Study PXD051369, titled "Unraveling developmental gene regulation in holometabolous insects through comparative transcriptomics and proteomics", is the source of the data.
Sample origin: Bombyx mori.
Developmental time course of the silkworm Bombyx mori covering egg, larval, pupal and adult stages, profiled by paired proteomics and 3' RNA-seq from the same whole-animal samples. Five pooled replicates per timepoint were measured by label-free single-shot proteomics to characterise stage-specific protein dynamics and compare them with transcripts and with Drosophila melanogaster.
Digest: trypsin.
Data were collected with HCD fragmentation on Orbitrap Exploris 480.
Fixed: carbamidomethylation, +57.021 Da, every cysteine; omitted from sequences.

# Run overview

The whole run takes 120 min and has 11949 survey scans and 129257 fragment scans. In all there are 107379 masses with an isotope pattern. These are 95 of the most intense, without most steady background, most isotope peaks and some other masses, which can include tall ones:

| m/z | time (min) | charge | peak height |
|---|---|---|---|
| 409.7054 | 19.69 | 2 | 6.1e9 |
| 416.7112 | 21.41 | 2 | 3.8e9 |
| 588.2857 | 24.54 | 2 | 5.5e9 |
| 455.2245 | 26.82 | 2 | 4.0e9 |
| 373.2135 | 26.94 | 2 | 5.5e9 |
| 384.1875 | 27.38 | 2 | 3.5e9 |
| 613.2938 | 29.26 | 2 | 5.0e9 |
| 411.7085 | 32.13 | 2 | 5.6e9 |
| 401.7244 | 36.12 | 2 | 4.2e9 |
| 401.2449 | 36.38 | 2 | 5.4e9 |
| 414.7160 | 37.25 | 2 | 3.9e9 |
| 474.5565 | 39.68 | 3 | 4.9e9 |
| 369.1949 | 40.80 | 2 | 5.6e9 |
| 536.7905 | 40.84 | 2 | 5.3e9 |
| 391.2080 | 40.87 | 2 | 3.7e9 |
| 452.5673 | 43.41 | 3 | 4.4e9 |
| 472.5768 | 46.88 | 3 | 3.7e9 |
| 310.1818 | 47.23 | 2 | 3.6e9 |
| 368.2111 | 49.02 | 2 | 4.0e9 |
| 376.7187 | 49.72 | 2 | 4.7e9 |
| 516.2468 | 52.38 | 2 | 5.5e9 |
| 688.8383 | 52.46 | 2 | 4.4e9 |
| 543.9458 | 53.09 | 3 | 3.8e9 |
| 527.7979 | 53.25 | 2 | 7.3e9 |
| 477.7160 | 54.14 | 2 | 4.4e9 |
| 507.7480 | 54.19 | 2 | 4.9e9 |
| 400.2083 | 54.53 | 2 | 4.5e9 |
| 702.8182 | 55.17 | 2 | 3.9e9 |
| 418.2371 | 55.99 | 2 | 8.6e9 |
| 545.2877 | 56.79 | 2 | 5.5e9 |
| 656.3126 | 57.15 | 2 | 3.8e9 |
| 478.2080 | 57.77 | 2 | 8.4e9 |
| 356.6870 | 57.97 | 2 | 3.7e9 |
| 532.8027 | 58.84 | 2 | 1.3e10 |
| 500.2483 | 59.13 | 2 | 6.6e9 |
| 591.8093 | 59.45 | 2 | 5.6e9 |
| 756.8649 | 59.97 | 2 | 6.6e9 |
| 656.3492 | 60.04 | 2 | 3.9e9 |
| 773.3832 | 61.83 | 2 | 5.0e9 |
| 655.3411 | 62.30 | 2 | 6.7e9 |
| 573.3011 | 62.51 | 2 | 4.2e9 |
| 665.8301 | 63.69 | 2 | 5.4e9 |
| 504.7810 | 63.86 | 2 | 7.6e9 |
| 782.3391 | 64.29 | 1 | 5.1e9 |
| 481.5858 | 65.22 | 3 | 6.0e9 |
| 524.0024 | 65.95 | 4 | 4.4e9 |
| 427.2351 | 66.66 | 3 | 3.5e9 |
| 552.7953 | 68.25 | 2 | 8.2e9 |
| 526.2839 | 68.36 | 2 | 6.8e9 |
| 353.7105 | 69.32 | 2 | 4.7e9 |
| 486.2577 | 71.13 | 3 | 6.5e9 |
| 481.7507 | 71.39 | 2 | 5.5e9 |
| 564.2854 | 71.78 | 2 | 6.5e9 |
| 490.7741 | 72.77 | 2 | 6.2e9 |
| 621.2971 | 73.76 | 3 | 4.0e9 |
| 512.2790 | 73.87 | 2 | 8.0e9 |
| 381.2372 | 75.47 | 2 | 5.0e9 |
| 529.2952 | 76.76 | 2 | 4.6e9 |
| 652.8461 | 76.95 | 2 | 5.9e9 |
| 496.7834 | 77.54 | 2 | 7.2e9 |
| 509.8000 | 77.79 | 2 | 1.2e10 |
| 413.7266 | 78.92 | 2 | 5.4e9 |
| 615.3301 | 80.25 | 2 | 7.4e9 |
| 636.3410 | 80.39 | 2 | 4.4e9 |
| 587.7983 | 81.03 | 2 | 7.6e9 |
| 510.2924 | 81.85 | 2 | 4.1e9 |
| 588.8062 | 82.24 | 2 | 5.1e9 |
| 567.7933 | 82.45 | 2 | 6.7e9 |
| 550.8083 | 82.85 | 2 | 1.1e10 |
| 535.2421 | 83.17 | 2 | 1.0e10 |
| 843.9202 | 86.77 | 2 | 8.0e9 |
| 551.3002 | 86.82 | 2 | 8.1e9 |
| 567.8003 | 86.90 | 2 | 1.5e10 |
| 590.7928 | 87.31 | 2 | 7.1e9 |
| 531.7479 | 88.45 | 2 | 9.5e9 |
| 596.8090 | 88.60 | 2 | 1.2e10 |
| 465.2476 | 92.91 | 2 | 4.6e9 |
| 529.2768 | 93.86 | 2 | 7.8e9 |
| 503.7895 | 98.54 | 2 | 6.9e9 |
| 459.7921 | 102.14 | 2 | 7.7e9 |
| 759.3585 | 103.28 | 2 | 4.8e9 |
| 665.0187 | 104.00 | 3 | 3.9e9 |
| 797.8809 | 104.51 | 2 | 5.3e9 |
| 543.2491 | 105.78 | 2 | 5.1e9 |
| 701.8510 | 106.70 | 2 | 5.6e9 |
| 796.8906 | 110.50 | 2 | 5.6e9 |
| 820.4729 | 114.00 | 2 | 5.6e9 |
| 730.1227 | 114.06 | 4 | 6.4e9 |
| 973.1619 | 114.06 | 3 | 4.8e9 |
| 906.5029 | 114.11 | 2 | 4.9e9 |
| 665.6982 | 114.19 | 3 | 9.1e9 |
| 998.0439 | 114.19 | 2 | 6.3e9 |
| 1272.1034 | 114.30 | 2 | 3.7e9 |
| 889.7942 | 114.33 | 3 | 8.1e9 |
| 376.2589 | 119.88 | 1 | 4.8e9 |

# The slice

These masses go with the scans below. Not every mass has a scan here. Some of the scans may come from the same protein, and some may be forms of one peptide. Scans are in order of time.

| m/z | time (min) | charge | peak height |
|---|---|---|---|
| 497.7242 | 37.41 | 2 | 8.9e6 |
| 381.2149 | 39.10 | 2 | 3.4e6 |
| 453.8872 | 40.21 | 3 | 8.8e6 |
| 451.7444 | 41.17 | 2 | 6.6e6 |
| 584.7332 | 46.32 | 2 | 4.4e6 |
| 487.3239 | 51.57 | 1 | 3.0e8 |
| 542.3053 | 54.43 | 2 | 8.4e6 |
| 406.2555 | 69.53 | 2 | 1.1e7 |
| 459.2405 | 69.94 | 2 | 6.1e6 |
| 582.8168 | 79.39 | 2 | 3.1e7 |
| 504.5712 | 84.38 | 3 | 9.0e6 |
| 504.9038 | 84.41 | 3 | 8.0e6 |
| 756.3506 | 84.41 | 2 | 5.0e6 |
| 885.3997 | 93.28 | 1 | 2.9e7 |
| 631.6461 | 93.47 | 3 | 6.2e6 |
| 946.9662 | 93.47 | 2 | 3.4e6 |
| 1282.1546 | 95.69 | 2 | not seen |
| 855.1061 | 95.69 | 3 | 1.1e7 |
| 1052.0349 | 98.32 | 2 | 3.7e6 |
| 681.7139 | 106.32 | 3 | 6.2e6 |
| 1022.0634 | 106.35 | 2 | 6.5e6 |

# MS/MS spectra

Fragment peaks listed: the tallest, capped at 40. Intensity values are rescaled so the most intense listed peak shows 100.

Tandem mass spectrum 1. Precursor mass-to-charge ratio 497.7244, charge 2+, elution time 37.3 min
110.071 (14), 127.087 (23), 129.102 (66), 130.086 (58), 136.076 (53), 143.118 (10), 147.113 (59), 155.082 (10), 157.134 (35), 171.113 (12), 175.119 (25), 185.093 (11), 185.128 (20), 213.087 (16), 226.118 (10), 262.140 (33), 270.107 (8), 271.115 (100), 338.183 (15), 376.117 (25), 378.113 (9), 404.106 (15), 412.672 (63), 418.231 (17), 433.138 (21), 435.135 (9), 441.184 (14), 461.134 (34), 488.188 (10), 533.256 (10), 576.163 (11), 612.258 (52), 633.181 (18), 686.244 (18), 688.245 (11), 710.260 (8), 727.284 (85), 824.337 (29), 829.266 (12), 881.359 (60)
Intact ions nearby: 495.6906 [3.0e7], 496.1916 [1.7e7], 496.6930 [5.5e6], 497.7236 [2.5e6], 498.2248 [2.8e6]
Peak labels: y5 at 727.284; y6^2 at 412.672; y7 at 881.359; imm(Y) at 136.076; y4 at 612.258; y6 at 824.337; y1 at 175.119; y2 at 338.183; y7^2 at 441.184; b2 at 171.113; a2 at 143.118; y5-NH3 at 710.260; int GPD at 270.107
Call: LGPDNCYR (fairly high, 95%)

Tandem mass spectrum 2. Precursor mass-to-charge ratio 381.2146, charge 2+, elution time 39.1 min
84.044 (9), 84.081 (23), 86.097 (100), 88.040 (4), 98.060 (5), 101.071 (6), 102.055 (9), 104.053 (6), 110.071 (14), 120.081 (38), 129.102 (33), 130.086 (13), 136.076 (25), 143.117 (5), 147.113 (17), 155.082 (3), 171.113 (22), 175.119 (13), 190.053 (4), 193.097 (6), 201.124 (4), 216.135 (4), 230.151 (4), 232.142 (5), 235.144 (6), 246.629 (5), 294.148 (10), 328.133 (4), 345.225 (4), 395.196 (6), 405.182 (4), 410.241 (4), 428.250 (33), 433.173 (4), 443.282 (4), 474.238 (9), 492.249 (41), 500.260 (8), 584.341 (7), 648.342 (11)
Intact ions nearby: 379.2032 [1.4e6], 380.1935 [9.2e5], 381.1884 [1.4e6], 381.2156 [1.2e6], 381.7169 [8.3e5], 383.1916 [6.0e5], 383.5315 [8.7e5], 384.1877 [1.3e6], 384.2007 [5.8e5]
Peak labels: imm(L/I) at 86.097; y4 at 492.249; y1-H2O at 129.102; y4-CH4SO at 428.250; imm(K-NH3) at 84.081; b2 at 171.113; y1 at 147.113; y1-NH3 at 130.086; y6 at 648.342; y2 at 294.148; y4-H2O at 474.238; y6-CH4SO at 584.341; y3 at 395.196; imm(M) at 104.053; a2 at 143.117; y4^2 at 246.629; y2-CH4SO at 230.151
Call: IGVPTM[Oxidation]K (high, 99%)

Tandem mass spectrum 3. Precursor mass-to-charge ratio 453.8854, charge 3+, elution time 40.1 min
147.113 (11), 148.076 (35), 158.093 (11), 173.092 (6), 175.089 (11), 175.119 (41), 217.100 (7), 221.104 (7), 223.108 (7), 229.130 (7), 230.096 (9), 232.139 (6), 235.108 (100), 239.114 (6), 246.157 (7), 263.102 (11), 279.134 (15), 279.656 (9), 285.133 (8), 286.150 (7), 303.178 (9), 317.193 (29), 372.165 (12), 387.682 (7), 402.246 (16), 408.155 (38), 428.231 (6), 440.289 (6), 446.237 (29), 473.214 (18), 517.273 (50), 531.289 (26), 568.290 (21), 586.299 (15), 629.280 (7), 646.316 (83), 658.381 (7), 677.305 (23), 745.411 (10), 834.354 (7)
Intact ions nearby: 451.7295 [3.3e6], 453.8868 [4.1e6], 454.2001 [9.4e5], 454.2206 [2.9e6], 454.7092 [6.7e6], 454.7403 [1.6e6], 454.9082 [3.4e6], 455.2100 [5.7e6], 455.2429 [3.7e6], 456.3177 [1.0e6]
Peak labels: b2 at 235.108; y5 at 517.273; y1 at 175.119; y4 at 446.237; y3 at 317.193; y6 at 677.305; b5-H2O at 568.290; b4 at 473.214; b5 at 586.299; b3 at 372.165; y1-NH3 at 158.093; y7^2 at 387.682; y2 at 246.157; y2-NH3 at 229.130; b2-H2O at 217.100; int HT-H2O at 221.104; int HT at 239.114
Call: AYHTIPCAEAAR (high, 99%)

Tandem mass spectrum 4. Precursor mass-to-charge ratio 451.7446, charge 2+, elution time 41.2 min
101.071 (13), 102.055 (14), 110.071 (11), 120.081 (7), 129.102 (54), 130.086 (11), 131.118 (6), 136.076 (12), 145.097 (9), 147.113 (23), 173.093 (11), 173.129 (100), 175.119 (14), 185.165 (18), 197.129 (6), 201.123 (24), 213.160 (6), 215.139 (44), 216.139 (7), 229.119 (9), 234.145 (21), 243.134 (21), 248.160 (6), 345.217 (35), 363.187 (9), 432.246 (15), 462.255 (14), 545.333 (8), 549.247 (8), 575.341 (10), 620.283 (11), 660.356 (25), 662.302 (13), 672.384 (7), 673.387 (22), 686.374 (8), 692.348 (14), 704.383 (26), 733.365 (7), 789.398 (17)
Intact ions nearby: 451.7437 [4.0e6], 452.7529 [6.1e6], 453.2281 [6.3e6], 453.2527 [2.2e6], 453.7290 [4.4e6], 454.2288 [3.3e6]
Peak labels: y1-H2O at 129.102; a2 at 215.139; y3 at 345.217; y6 at 660.356; y1 at 147.113; b2 at 243.134; y7 at 789.398; y4 at 432.246; imm(E) at 102.055; y1-NH3 at 130.086; y5 at 545.333; y2 at 248.160
Call: LEDLSPTK (high, 99%)

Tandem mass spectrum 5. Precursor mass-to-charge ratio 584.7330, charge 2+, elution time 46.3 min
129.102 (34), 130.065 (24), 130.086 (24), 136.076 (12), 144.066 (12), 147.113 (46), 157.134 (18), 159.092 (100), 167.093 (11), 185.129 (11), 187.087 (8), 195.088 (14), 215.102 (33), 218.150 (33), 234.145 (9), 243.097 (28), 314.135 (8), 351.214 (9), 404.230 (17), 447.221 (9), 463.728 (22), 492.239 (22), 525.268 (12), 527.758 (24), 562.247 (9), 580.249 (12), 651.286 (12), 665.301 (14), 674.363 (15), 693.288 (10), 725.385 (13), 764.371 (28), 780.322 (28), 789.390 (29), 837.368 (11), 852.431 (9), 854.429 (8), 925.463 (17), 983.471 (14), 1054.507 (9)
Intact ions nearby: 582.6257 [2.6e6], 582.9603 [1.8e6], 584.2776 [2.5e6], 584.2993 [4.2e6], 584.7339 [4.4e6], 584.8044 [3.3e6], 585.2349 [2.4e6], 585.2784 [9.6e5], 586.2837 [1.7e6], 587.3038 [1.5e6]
Peak labels: imm(W) at 159.092; y1 at 147.113; y1-H2O at 129.102; y7 at 780.322; y1-NH3 at 130.086; y6 at 693.288; y5 at 562.247; y4 at 447.221
Call: DSWSMDGNEK (high, 99%)

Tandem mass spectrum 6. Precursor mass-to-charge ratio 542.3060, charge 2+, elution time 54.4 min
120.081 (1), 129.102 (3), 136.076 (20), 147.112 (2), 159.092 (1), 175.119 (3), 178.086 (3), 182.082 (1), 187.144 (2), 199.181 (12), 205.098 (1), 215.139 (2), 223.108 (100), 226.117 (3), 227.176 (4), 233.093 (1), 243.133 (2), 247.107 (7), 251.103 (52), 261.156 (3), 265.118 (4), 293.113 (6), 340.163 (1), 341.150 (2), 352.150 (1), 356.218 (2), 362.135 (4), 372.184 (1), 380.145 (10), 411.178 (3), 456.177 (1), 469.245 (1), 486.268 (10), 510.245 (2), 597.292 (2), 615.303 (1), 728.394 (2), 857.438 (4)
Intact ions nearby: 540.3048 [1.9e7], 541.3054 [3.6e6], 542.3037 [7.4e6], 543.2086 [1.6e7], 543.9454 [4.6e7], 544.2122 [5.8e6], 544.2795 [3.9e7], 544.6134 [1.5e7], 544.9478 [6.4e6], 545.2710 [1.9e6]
Peak labels: a2 at 199.181; y4 at 486.268; b2 at 227.176; y7 at 857.438; y1-H2O at 129.102; y2 at 261.156; y1 at 147.112; y6 at 728.394; b3 at 356.218; y5 at 615.303; y4-NH3 at 469.245; y3-NH3 at 372.184
Call: IIEIEPQNK (high, 99%)

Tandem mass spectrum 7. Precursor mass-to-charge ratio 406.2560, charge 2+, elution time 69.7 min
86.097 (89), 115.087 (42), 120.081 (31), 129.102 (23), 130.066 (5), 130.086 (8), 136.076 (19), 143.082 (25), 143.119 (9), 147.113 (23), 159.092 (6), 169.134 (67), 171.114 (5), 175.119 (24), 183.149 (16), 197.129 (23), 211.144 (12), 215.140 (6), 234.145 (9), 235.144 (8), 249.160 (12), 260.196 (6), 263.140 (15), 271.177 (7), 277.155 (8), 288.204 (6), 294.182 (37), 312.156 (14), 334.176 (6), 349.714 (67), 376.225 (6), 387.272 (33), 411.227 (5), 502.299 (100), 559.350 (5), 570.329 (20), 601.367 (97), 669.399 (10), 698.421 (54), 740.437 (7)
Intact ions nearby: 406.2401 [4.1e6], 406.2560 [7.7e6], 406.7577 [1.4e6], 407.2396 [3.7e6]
Peak labels: y4 at 502.299; y5 at 601.367; imm(L/I) at 86.097; int PV-CO at 169.134; y6^2 at 349.714; y6 at 698.421; y3 at 387.272; y1 at 175.119; int PV at 197.129; a2 at 183.149; int PVD at 312.156; b2 at 211.144; y2-NH3 at 271.177; y2 at 288.204; int PVDV at 411.227
Call: LPVDVIR (high, 99%)

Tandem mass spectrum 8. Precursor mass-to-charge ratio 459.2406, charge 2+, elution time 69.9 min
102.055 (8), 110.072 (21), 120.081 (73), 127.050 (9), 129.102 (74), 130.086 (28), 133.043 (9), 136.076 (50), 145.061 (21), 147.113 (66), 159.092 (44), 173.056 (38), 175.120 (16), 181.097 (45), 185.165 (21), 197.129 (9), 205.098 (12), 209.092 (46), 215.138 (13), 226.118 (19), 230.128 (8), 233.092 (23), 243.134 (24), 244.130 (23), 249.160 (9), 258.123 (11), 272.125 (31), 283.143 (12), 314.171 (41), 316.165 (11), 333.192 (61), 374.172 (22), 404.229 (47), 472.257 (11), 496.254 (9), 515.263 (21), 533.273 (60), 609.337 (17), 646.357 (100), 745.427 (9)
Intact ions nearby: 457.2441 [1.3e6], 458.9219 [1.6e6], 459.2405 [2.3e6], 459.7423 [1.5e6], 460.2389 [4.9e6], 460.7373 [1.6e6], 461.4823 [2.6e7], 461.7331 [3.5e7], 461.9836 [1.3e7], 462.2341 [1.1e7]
Peak labels: y5 at 646.357; y1-H2O at 129.102; y1 at 147.113; y2 at 333.192; y4 at 533.273; y3 at 404.229; imm(W) at 159.092; int IEA at 314.171; b2 at 173.056; b3 at 272.125; y1-NH3 at 130.086; int IE at 243.134; a3 at 244.130; y4-H2O at 515.263; a2 at 145.061; int IE-CO at 215.138; y2-NH3 at 316.165; int AW at 258.123; y6 at 745.427; int AW-CO at 230.128; imm(E) at 102.055
Call: DGVIEAWK (high, 99%)

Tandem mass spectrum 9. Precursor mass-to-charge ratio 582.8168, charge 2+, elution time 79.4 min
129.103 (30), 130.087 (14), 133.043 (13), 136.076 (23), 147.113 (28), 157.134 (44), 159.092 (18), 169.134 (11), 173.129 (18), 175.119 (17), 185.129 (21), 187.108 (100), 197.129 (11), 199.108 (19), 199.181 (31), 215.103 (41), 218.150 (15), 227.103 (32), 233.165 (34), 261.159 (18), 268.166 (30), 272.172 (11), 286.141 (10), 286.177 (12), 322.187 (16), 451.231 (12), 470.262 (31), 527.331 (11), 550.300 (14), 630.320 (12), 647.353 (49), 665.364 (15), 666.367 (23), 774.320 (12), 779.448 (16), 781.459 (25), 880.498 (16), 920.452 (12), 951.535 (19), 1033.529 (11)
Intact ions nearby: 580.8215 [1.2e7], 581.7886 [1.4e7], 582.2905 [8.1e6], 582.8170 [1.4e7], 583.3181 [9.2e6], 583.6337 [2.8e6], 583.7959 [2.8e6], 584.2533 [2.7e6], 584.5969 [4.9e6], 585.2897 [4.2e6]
Peak labels: a2 at 187.108; b2 at 215.103; y1-H2O at 129.103; int ATL-H2O at 268.166; y1 at 147.113; imm(Y) at 136.076; y5 at 665.364; y1-NH3 at 130.087; int ATL at 286.177; b3 at 286.141
Call: DVATLYQNLK (fairly high, 90%)

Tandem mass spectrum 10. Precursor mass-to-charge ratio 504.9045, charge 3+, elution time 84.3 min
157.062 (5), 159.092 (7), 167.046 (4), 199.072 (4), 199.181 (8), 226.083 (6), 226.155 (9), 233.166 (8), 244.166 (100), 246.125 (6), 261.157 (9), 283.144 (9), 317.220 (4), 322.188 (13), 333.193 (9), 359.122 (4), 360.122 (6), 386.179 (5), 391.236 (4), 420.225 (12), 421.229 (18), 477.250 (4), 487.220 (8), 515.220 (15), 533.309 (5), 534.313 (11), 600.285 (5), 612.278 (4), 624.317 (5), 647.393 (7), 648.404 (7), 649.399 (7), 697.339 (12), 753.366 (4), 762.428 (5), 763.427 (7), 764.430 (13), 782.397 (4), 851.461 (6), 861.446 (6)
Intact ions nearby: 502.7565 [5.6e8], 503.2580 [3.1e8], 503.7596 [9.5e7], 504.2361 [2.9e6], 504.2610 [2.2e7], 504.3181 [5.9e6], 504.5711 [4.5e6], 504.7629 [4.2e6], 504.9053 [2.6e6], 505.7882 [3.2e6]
Peak labels: b4 at 515.220; y5 at 624.317; b3 at 386.179; b5 at 612.278; y3 at 317.220; y4 at 477.250; y6 at 753.366
Call: DRNEPFEFCLGK via the M+1 peak (fairly high, 90%)

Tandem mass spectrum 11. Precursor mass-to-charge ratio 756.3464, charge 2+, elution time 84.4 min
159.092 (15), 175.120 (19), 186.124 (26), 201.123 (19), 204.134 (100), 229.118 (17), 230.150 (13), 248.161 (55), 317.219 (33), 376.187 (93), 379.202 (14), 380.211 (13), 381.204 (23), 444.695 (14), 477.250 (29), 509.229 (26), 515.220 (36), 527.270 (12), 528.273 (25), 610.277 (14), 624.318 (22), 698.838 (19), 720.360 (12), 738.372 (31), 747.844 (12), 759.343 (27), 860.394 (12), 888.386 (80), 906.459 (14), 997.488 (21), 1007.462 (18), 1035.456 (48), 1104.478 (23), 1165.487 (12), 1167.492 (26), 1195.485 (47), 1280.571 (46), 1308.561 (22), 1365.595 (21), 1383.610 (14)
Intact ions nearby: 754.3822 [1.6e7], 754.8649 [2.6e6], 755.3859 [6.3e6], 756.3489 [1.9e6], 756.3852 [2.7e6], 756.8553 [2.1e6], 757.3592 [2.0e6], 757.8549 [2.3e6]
Peak labels: y2 at 204.134; b7 at 888.386; b8 at 1035.456; b9 at 1195.485; a10 at 1280.571; b4 at 515.220; y3 at 317.219; y4 at 477.250; b6 at 759.343; a9 at 1167.492; b8-H2O^2 at 509.229; y2-H2O at 186.124; b10 at 1308.561; y5 at 624.318; b11 at 1365.595; y8 at 997.488; y11^2 at 698.838; a8 at 1007.462; b7^2 at 444.695; prec-NH3^2 at 747.844; a7 at 860.394
Call: DRNEPFEFCLGK (fairly high, 90%)

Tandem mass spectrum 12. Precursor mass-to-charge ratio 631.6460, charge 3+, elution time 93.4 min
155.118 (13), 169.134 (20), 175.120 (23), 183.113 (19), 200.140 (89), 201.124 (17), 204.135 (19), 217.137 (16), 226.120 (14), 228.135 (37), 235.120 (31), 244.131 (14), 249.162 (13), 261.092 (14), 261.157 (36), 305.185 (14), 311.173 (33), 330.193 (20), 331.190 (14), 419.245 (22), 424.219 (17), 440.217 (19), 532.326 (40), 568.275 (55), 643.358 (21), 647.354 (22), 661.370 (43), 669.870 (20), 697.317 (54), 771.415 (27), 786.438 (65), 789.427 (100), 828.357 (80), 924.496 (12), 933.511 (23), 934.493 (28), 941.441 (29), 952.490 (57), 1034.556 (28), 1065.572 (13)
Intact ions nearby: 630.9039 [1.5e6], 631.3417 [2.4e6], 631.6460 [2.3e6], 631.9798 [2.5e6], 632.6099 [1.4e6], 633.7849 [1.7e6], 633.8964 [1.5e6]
Peak labels: b7 at 789.427; y7 at 828.357; b8 at 952.490; y5 at 568.275; y6 at 697.317; b6 at 661.370; b5 at 532.326; y2 at 261.157; b2 at 235.120; y8 at 941.441; b7-H2O at 771.415; b4 at 419.245; b6-H2O at 643.358; b3-H2O at 330.193; y3 at 424.219; b6^2 at 331.190; y2-NH3 at 244.131; int ME at 261.092; b9 at 1065.572; a8 at 924.496
Call: HPLALEQYLMEGSYNK (high, 99%)

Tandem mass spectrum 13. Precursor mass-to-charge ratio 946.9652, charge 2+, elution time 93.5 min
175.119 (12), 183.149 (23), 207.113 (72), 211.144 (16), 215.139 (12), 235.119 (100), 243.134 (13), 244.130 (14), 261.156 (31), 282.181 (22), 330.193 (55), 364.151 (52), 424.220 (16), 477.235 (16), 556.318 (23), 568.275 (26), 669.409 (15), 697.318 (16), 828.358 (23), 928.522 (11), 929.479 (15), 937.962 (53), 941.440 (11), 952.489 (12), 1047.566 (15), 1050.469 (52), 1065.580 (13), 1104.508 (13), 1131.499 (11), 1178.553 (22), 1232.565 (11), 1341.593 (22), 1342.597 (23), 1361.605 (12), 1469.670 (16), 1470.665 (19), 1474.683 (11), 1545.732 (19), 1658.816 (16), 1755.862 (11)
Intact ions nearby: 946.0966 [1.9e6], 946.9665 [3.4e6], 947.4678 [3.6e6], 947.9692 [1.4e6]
The same neutral mass as scan 12, at another charge and at about the same time. Recurring here: that scan's b8, b9, y2, y3, y5, y6, y7 and y8.
Peak labels: b2 at 235.119; b3-H2O at 330.193; prec-H2O^2 at 937.962; y2 at 261.156; y5 at 568.275; int PL-CO at 183.149; y7 at 828.358; int PLA at 282.181; y13 at 1545.732; y14 at 1658.816; int PL at 211.144; y6 at 697.318; y3 at 424.220; b9-H2O at 1047.566; y2-NH3 at 244.130; y9 at 1104.508; b9 at 1065.580; int LE at 243.134; b8 at 952.489; y11 at 1361.605; int LE-CO at 215.139; y8 at 941.440; y12 at 1474.683; y15 at 1755.862; y10 at 1232.565
Call: HPLALEQYLMEGSYNK (high, 99%)

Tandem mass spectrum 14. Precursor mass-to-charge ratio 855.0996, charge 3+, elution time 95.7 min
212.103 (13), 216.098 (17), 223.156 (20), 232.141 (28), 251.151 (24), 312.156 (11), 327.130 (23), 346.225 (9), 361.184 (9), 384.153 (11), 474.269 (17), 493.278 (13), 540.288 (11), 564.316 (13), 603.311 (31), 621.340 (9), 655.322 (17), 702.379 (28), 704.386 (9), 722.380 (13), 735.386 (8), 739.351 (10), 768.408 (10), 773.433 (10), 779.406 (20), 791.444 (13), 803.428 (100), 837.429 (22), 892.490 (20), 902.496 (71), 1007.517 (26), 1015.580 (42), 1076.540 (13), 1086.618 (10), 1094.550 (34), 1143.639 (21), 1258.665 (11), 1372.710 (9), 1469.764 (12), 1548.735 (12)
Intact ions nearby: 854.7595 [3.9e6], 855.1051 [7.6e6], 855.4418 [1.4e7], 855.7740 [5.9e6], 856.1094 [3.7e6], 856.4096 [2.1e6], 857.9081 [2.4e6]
Peak labels: y7 at 803.428; y8 at 902.496; y9 at 1015.580; b11 at 1094.550; y5 at 603.311; y2 at 232.141; y6 at 702.379; b10 at 1007.517; b2 at 251.151; int PND at 327.130; y11 at 1143.639; b9 at 892.490; b8 at 779.406; a2 at 223.156; y4 at 474.269; int GTG at 216.098; int PN at 212.103; b11-H2O at 1076.540; b4 at 493.278; b5 at 564.316; b7 at 722.380; y14 at 1469.764; b16 at 1548.735; int PNDG at 384.153; y12 at 1258.665; b15^2 at 739.351; y10 at 1086.618; y3 at 361.184; b3-H2O at 346.225; b6 at 621.340; y13 at 1372.710; y14^2 at 735.386
Call: HILEAGTGLDSPNDGALVTVELEGR (fairly high, 90%)

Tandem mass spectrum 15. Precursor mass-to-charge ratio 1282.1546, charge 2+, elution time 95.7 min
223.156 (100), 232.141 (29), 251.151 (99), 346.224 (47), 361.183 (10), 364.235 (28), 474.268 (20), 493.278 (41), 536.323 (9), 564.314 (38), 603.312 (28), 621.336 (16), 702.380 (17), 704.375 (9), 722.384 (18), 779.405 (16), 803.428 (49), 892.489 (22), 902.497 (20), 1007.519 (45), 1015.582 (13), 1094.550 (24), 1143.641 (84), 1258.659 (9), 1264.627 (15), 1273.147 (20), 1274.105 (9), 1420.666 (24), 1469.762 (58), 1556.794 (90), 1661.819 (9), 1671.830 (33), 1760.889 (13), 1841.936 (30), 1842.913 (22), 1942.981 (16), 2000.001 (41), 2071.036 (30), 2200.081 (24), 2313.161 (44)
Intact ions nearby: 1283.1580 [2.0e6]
Same neutral mass as scan 14, in a different charge state and at about the same time. Shared peaks include that scan's y5, y6, y7, y8, y9, y11, y12 and y14.
Peak labels: a2 at 223.156; b2 at 251.151; y15 at 1556.794; y11 at 1143.641; y14 at 1469.762; y7 at 803.428; b3-H2O at 346.224; b10 at 1007.519; y23 at 2313.161; y20 at 2000.001; b4 at 493.278; b5 at 564.314; y16 at 1671.830; y18 at 1841.936; y21 at 2071.036; y2 at 232.141; b3 at 364.235; y5 at 603.312; b14 at 1420.666; y22 at 2200.081; b11 at 1094.550; b9 at 892.489; prec-H2O^2 at 1273.147; y8 at 902.497; y4 at 474.268; b7 at 722.384; y6 at 702.380; b8 at 779.405; y19 at 1942.981; b6 at 621.336; y9 at 1015.582; b18 at 1760.889; y3 at 361.183; b7-H2O at 704.375; b17 at 1661.819; y12 at 1258.659; a5 at 536.323
Call: HILEAGTGLDSPNDGALVTVELEGR (high, 99%)

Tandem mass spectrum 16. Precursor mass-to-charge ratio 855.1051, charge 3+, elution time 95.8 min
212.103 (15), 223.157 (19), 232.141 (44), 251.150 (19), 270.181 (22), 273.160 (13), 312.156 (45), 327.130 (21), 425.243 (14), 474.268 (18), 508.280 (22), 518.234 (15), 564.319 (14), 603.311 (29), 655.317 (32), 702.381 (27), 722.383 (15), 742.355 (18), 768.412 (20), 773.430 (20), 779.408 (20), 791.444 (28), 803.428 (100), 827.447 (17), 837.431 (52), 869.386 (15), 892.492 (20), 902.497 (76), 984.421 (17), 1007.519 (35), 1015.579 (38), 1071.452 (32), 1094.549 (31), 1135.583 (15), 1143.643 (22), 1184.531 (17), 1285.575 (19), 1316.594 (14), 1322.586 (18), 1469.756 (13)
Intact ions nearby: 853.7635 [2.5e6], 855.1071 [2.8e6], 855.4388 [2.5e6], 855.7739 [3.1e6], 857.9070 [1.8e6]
Same neutral mass as scan 15, at another charge and at about the same time. The peaks in common include scan 15's y4, y5, y6, y7, y8, y9, y11 and y14.
Peak labels: y7 at 803.428; y8 at 902.497; y2 at 232.141; y9 at 1015.579; b10 at 1007.519; b11 at 1094.549; y5 at 603.311; y6 at 702.381; y11 at 1143.643; int PND at 327.130; b9 at 892.492; b8 at 779.408; b2 at 251.150; a2 at 223.157; y4 at 474.268; b7 at 722.383; int PN at 212.103; b5 at 564.319; y14 at 1469.756
Call: HILEAGTGLDSPNDGALVTVELEGR (high, 99%)

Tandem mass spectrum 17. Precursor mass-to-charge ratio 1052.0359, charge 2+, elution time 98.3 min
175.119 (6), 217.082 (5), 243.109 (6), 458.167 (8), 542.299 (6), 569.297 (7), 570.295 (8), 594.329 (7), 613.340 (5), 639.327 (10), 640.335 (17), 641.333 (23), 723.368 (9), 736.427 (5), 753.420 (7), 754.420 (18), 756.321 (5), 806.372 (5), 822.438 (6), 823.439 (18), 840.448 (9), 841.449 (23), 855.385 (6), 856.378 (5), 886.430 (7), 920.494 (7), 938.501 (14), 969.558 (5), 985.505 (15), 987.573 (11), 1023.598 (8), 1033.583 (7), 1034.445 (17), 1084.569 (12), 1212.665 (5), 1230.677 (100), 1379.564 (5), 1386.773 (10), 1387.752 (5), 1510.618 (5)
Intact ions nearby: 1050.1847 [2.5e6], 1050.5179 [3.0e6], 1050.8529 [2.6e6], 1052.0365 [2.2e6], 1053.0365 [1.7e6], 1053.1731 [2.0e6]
Peak labels: y11 at 1230.677; y13 at 1386.773; int PPNSVV at 594.329; b9-H2O at 855.385; y6 at 736.427; b8-H2O at 756.321; b2 at 217.082; y11-H2O at 1212.665; b9-NH3 at 856.378
Call: SEGNSELGVPPNSVVEYVVK (low, 60%)

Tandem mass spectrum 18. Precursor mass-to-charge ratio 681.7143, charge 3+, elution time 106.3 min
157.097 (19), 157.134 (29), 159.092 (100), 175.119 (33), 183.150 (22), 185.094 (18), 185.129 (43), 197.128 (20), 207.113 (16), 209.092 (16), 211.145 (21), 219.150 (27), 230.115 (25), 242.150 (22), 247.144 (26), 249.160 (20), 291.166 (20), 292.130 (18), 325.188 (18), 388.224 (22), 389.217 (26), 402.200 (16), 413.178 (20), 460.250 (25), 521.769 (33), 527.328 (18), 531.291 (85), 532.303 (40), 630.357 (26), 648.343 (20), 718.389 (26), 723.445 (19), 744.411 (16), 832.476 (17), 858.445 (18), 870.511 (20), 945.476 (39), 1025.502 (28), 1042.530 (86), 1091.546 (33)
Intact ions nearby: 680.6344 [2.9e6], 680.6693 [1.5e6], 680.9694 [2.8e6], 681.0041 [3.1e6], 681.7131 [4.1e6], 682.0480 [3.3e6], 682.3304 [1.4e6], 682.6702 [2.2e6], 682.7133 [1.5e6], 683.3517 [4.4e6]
Peak labels: y10 at 1042.530; y5 at 531.291; b2 at 185.129; y9 at 945.476; y10^2 at 521.769; a2 at 157.134; y10-NH3 at 1025.502; y3 at 389.217; y6 at 630.357; y4 at 460.250; int TQ at 230.115; int QL at 242.150; int LP-CO at 183.150; int LP at 211.145; int PSNN at 413.178; b8-H2O at 870.511; b7-H2O at 723.445; int PS-CO at 157.097; int PS at 185.094; y8 at 858.445; b5 at 527.328; y7 at 744.411
Call: IALTQLTFLPSNNVAANQK (high, 99%)

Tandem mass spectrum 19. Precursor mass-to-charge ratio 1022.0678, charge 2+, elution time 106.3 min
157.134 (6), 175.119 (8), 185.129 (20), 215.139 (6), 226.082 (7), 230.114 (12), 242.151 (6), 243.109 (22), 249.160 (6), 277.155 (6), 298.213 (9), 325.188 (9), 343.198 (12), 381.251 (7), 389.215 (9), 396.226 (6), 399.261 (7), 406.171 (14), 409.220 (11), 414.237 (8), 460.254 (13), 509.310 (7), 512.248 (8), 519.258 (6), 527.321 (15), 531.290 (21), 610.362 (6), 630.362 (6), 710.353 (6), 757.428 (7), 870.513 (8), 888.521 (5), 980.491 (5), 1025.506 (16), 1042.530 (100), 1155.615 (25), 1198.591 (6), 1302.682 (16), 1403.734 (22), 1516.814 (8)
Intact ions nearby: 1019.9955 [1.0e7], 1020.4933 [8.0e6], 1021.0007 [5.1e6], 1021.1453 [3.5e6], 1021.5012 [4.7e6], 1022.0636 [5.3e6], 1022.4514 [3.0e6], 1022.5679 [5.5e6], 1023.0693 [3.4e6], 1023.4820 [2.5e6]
The same neutral mass as scan 18, in a different charge state and at about the same time. The peaks in common include that scan's b2, b5, y3, y4, y5, y6 and y10.
Peak labels: y10 at 1042.530; y11 at 1155.615; int NQ at 243.109; y13 at 1403.734; y5 at 531.290; b2 at 185.129; y12 at 1302.682; y10-NH3 at 1025.506; b5 at 527.321; y4 at 460.254; int TQ at 230.114; int LTQ at 343.198; b3 at 298.213; int LTQ-H2O at 325.188; y3 at 389.215; int PSNNV at 512.248; y14 at 1516.814; int ALTQ at 414.237; b8-H2O at 870.513; b4 at 399.261; b4-H2O at 381.251; b5-H2O at 509.310; int QL at 242.151; a2 at 157.134; int LT at 215.139; y6 at 630.362; b8 at 888.521
Call: IALTQLTFLPSNNVAANQK (high, 99%)

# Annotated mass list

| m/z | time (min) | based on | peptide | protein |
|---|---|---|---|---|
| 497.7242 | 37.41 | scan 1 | LGPDNCYR | 26S proteasome non-ATPase regulatory subunit 8 (A0A8R2AKH9) |
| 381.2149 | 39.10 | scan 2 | IGVPTM[Oxidation]K | FKBP59 homologue |
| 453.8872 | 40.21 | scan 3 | AYHTIPCAEAAR | 26S proteasome non-ATPase regulatory subunit 8 (A0A8R2AKH9) |
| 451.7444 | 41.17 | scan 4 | LEDLSPTK | FKBP59 homologue |
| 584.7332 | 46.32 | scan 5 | DSWSMDGNEK | FKBP59 homologue |
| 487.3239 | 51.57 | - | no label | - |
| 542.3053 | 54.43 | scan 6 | IIEIEPQNK | FKBP59 homologue |
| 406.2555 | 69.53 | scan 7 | LPVDVIR | 26S proteasome non-ATPase regulatory subunit 8 (A0A8R2AKH9) |
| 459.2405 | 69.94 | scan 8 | DGVIEAWK | FKBP59 homologue |
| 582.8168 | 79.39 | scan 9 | DVATLYQNLK | 26S proteasome non-ATPase regulatory subunit 8 (A0A8R2AKH9) |
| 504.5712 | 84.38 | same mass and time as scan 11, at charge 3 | DRNEPFEFCLGK | FKBP59 homologue |
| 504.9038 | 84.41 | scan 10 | DRNEPFEFCLGK via the M+1 peak | FKBP59 homologue |
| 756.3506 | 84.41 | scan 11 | DRNEPFEFCLGK | FKBP59 homologue |
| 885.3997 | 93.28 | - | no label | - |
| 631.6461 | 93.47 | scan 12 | HPLALEQYLMEGSYNK | 26S proteasome non-ATPase regulatory subunit 8 (A0A8R2AKH9) |
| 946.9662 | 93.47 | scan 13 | HPLALEQYLMEGSYNK | 26S proteasome non-ATPase regulatory subunit 8 (A0A8R2AKH9) |
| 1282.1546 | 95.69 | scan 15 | HILEAGTGLDSPNDGALVTVELEGR | FKBP59 homologue |
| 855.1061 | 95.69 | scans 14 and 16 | HILEAGTGLDSPNDGALVTVELEGR | FKBP59 homologue |
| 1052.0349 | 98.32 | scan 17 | SEGNSELGVPPNSVVEYVVK (uncertain) | FKBP59 homologue, if the peptide is right |
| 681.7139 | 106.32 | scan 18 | IALTQLTFLPSNNVAANQK | 26S proteasome non-ATPase regulatory subunit 8 (A0A8R2AKH9) |
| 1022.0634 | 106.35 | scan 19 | IALTQLTFLPSNNVAANQK | 26S proteasome non-ATPase regulatory subunit 8 (A0A8R2AKH9) |

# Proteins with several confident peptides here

- Scans 1, 3, 7, 9, 12, 13, 18 and 19: 6 peptides of 26S proteasome non-ATPase regulatory subunit 8 (101737946, A0A8R2AKH9). These scans cover residues 6-15, 37-55, 131-137, 144-159, 194-205 and 226-233 of its 268 residues.
- Scans 2, 4, 5, 6, 8, 10, 11, 14, 15 and 16: 7 peptides of peptidylprolyl isomerase (FKBP59 homologue, Q5CCL2). These scans cover residues 56-82, 123-130, 137-161, 243-252 and 366-374 of its 451 residues. Scan 17 may belong here too.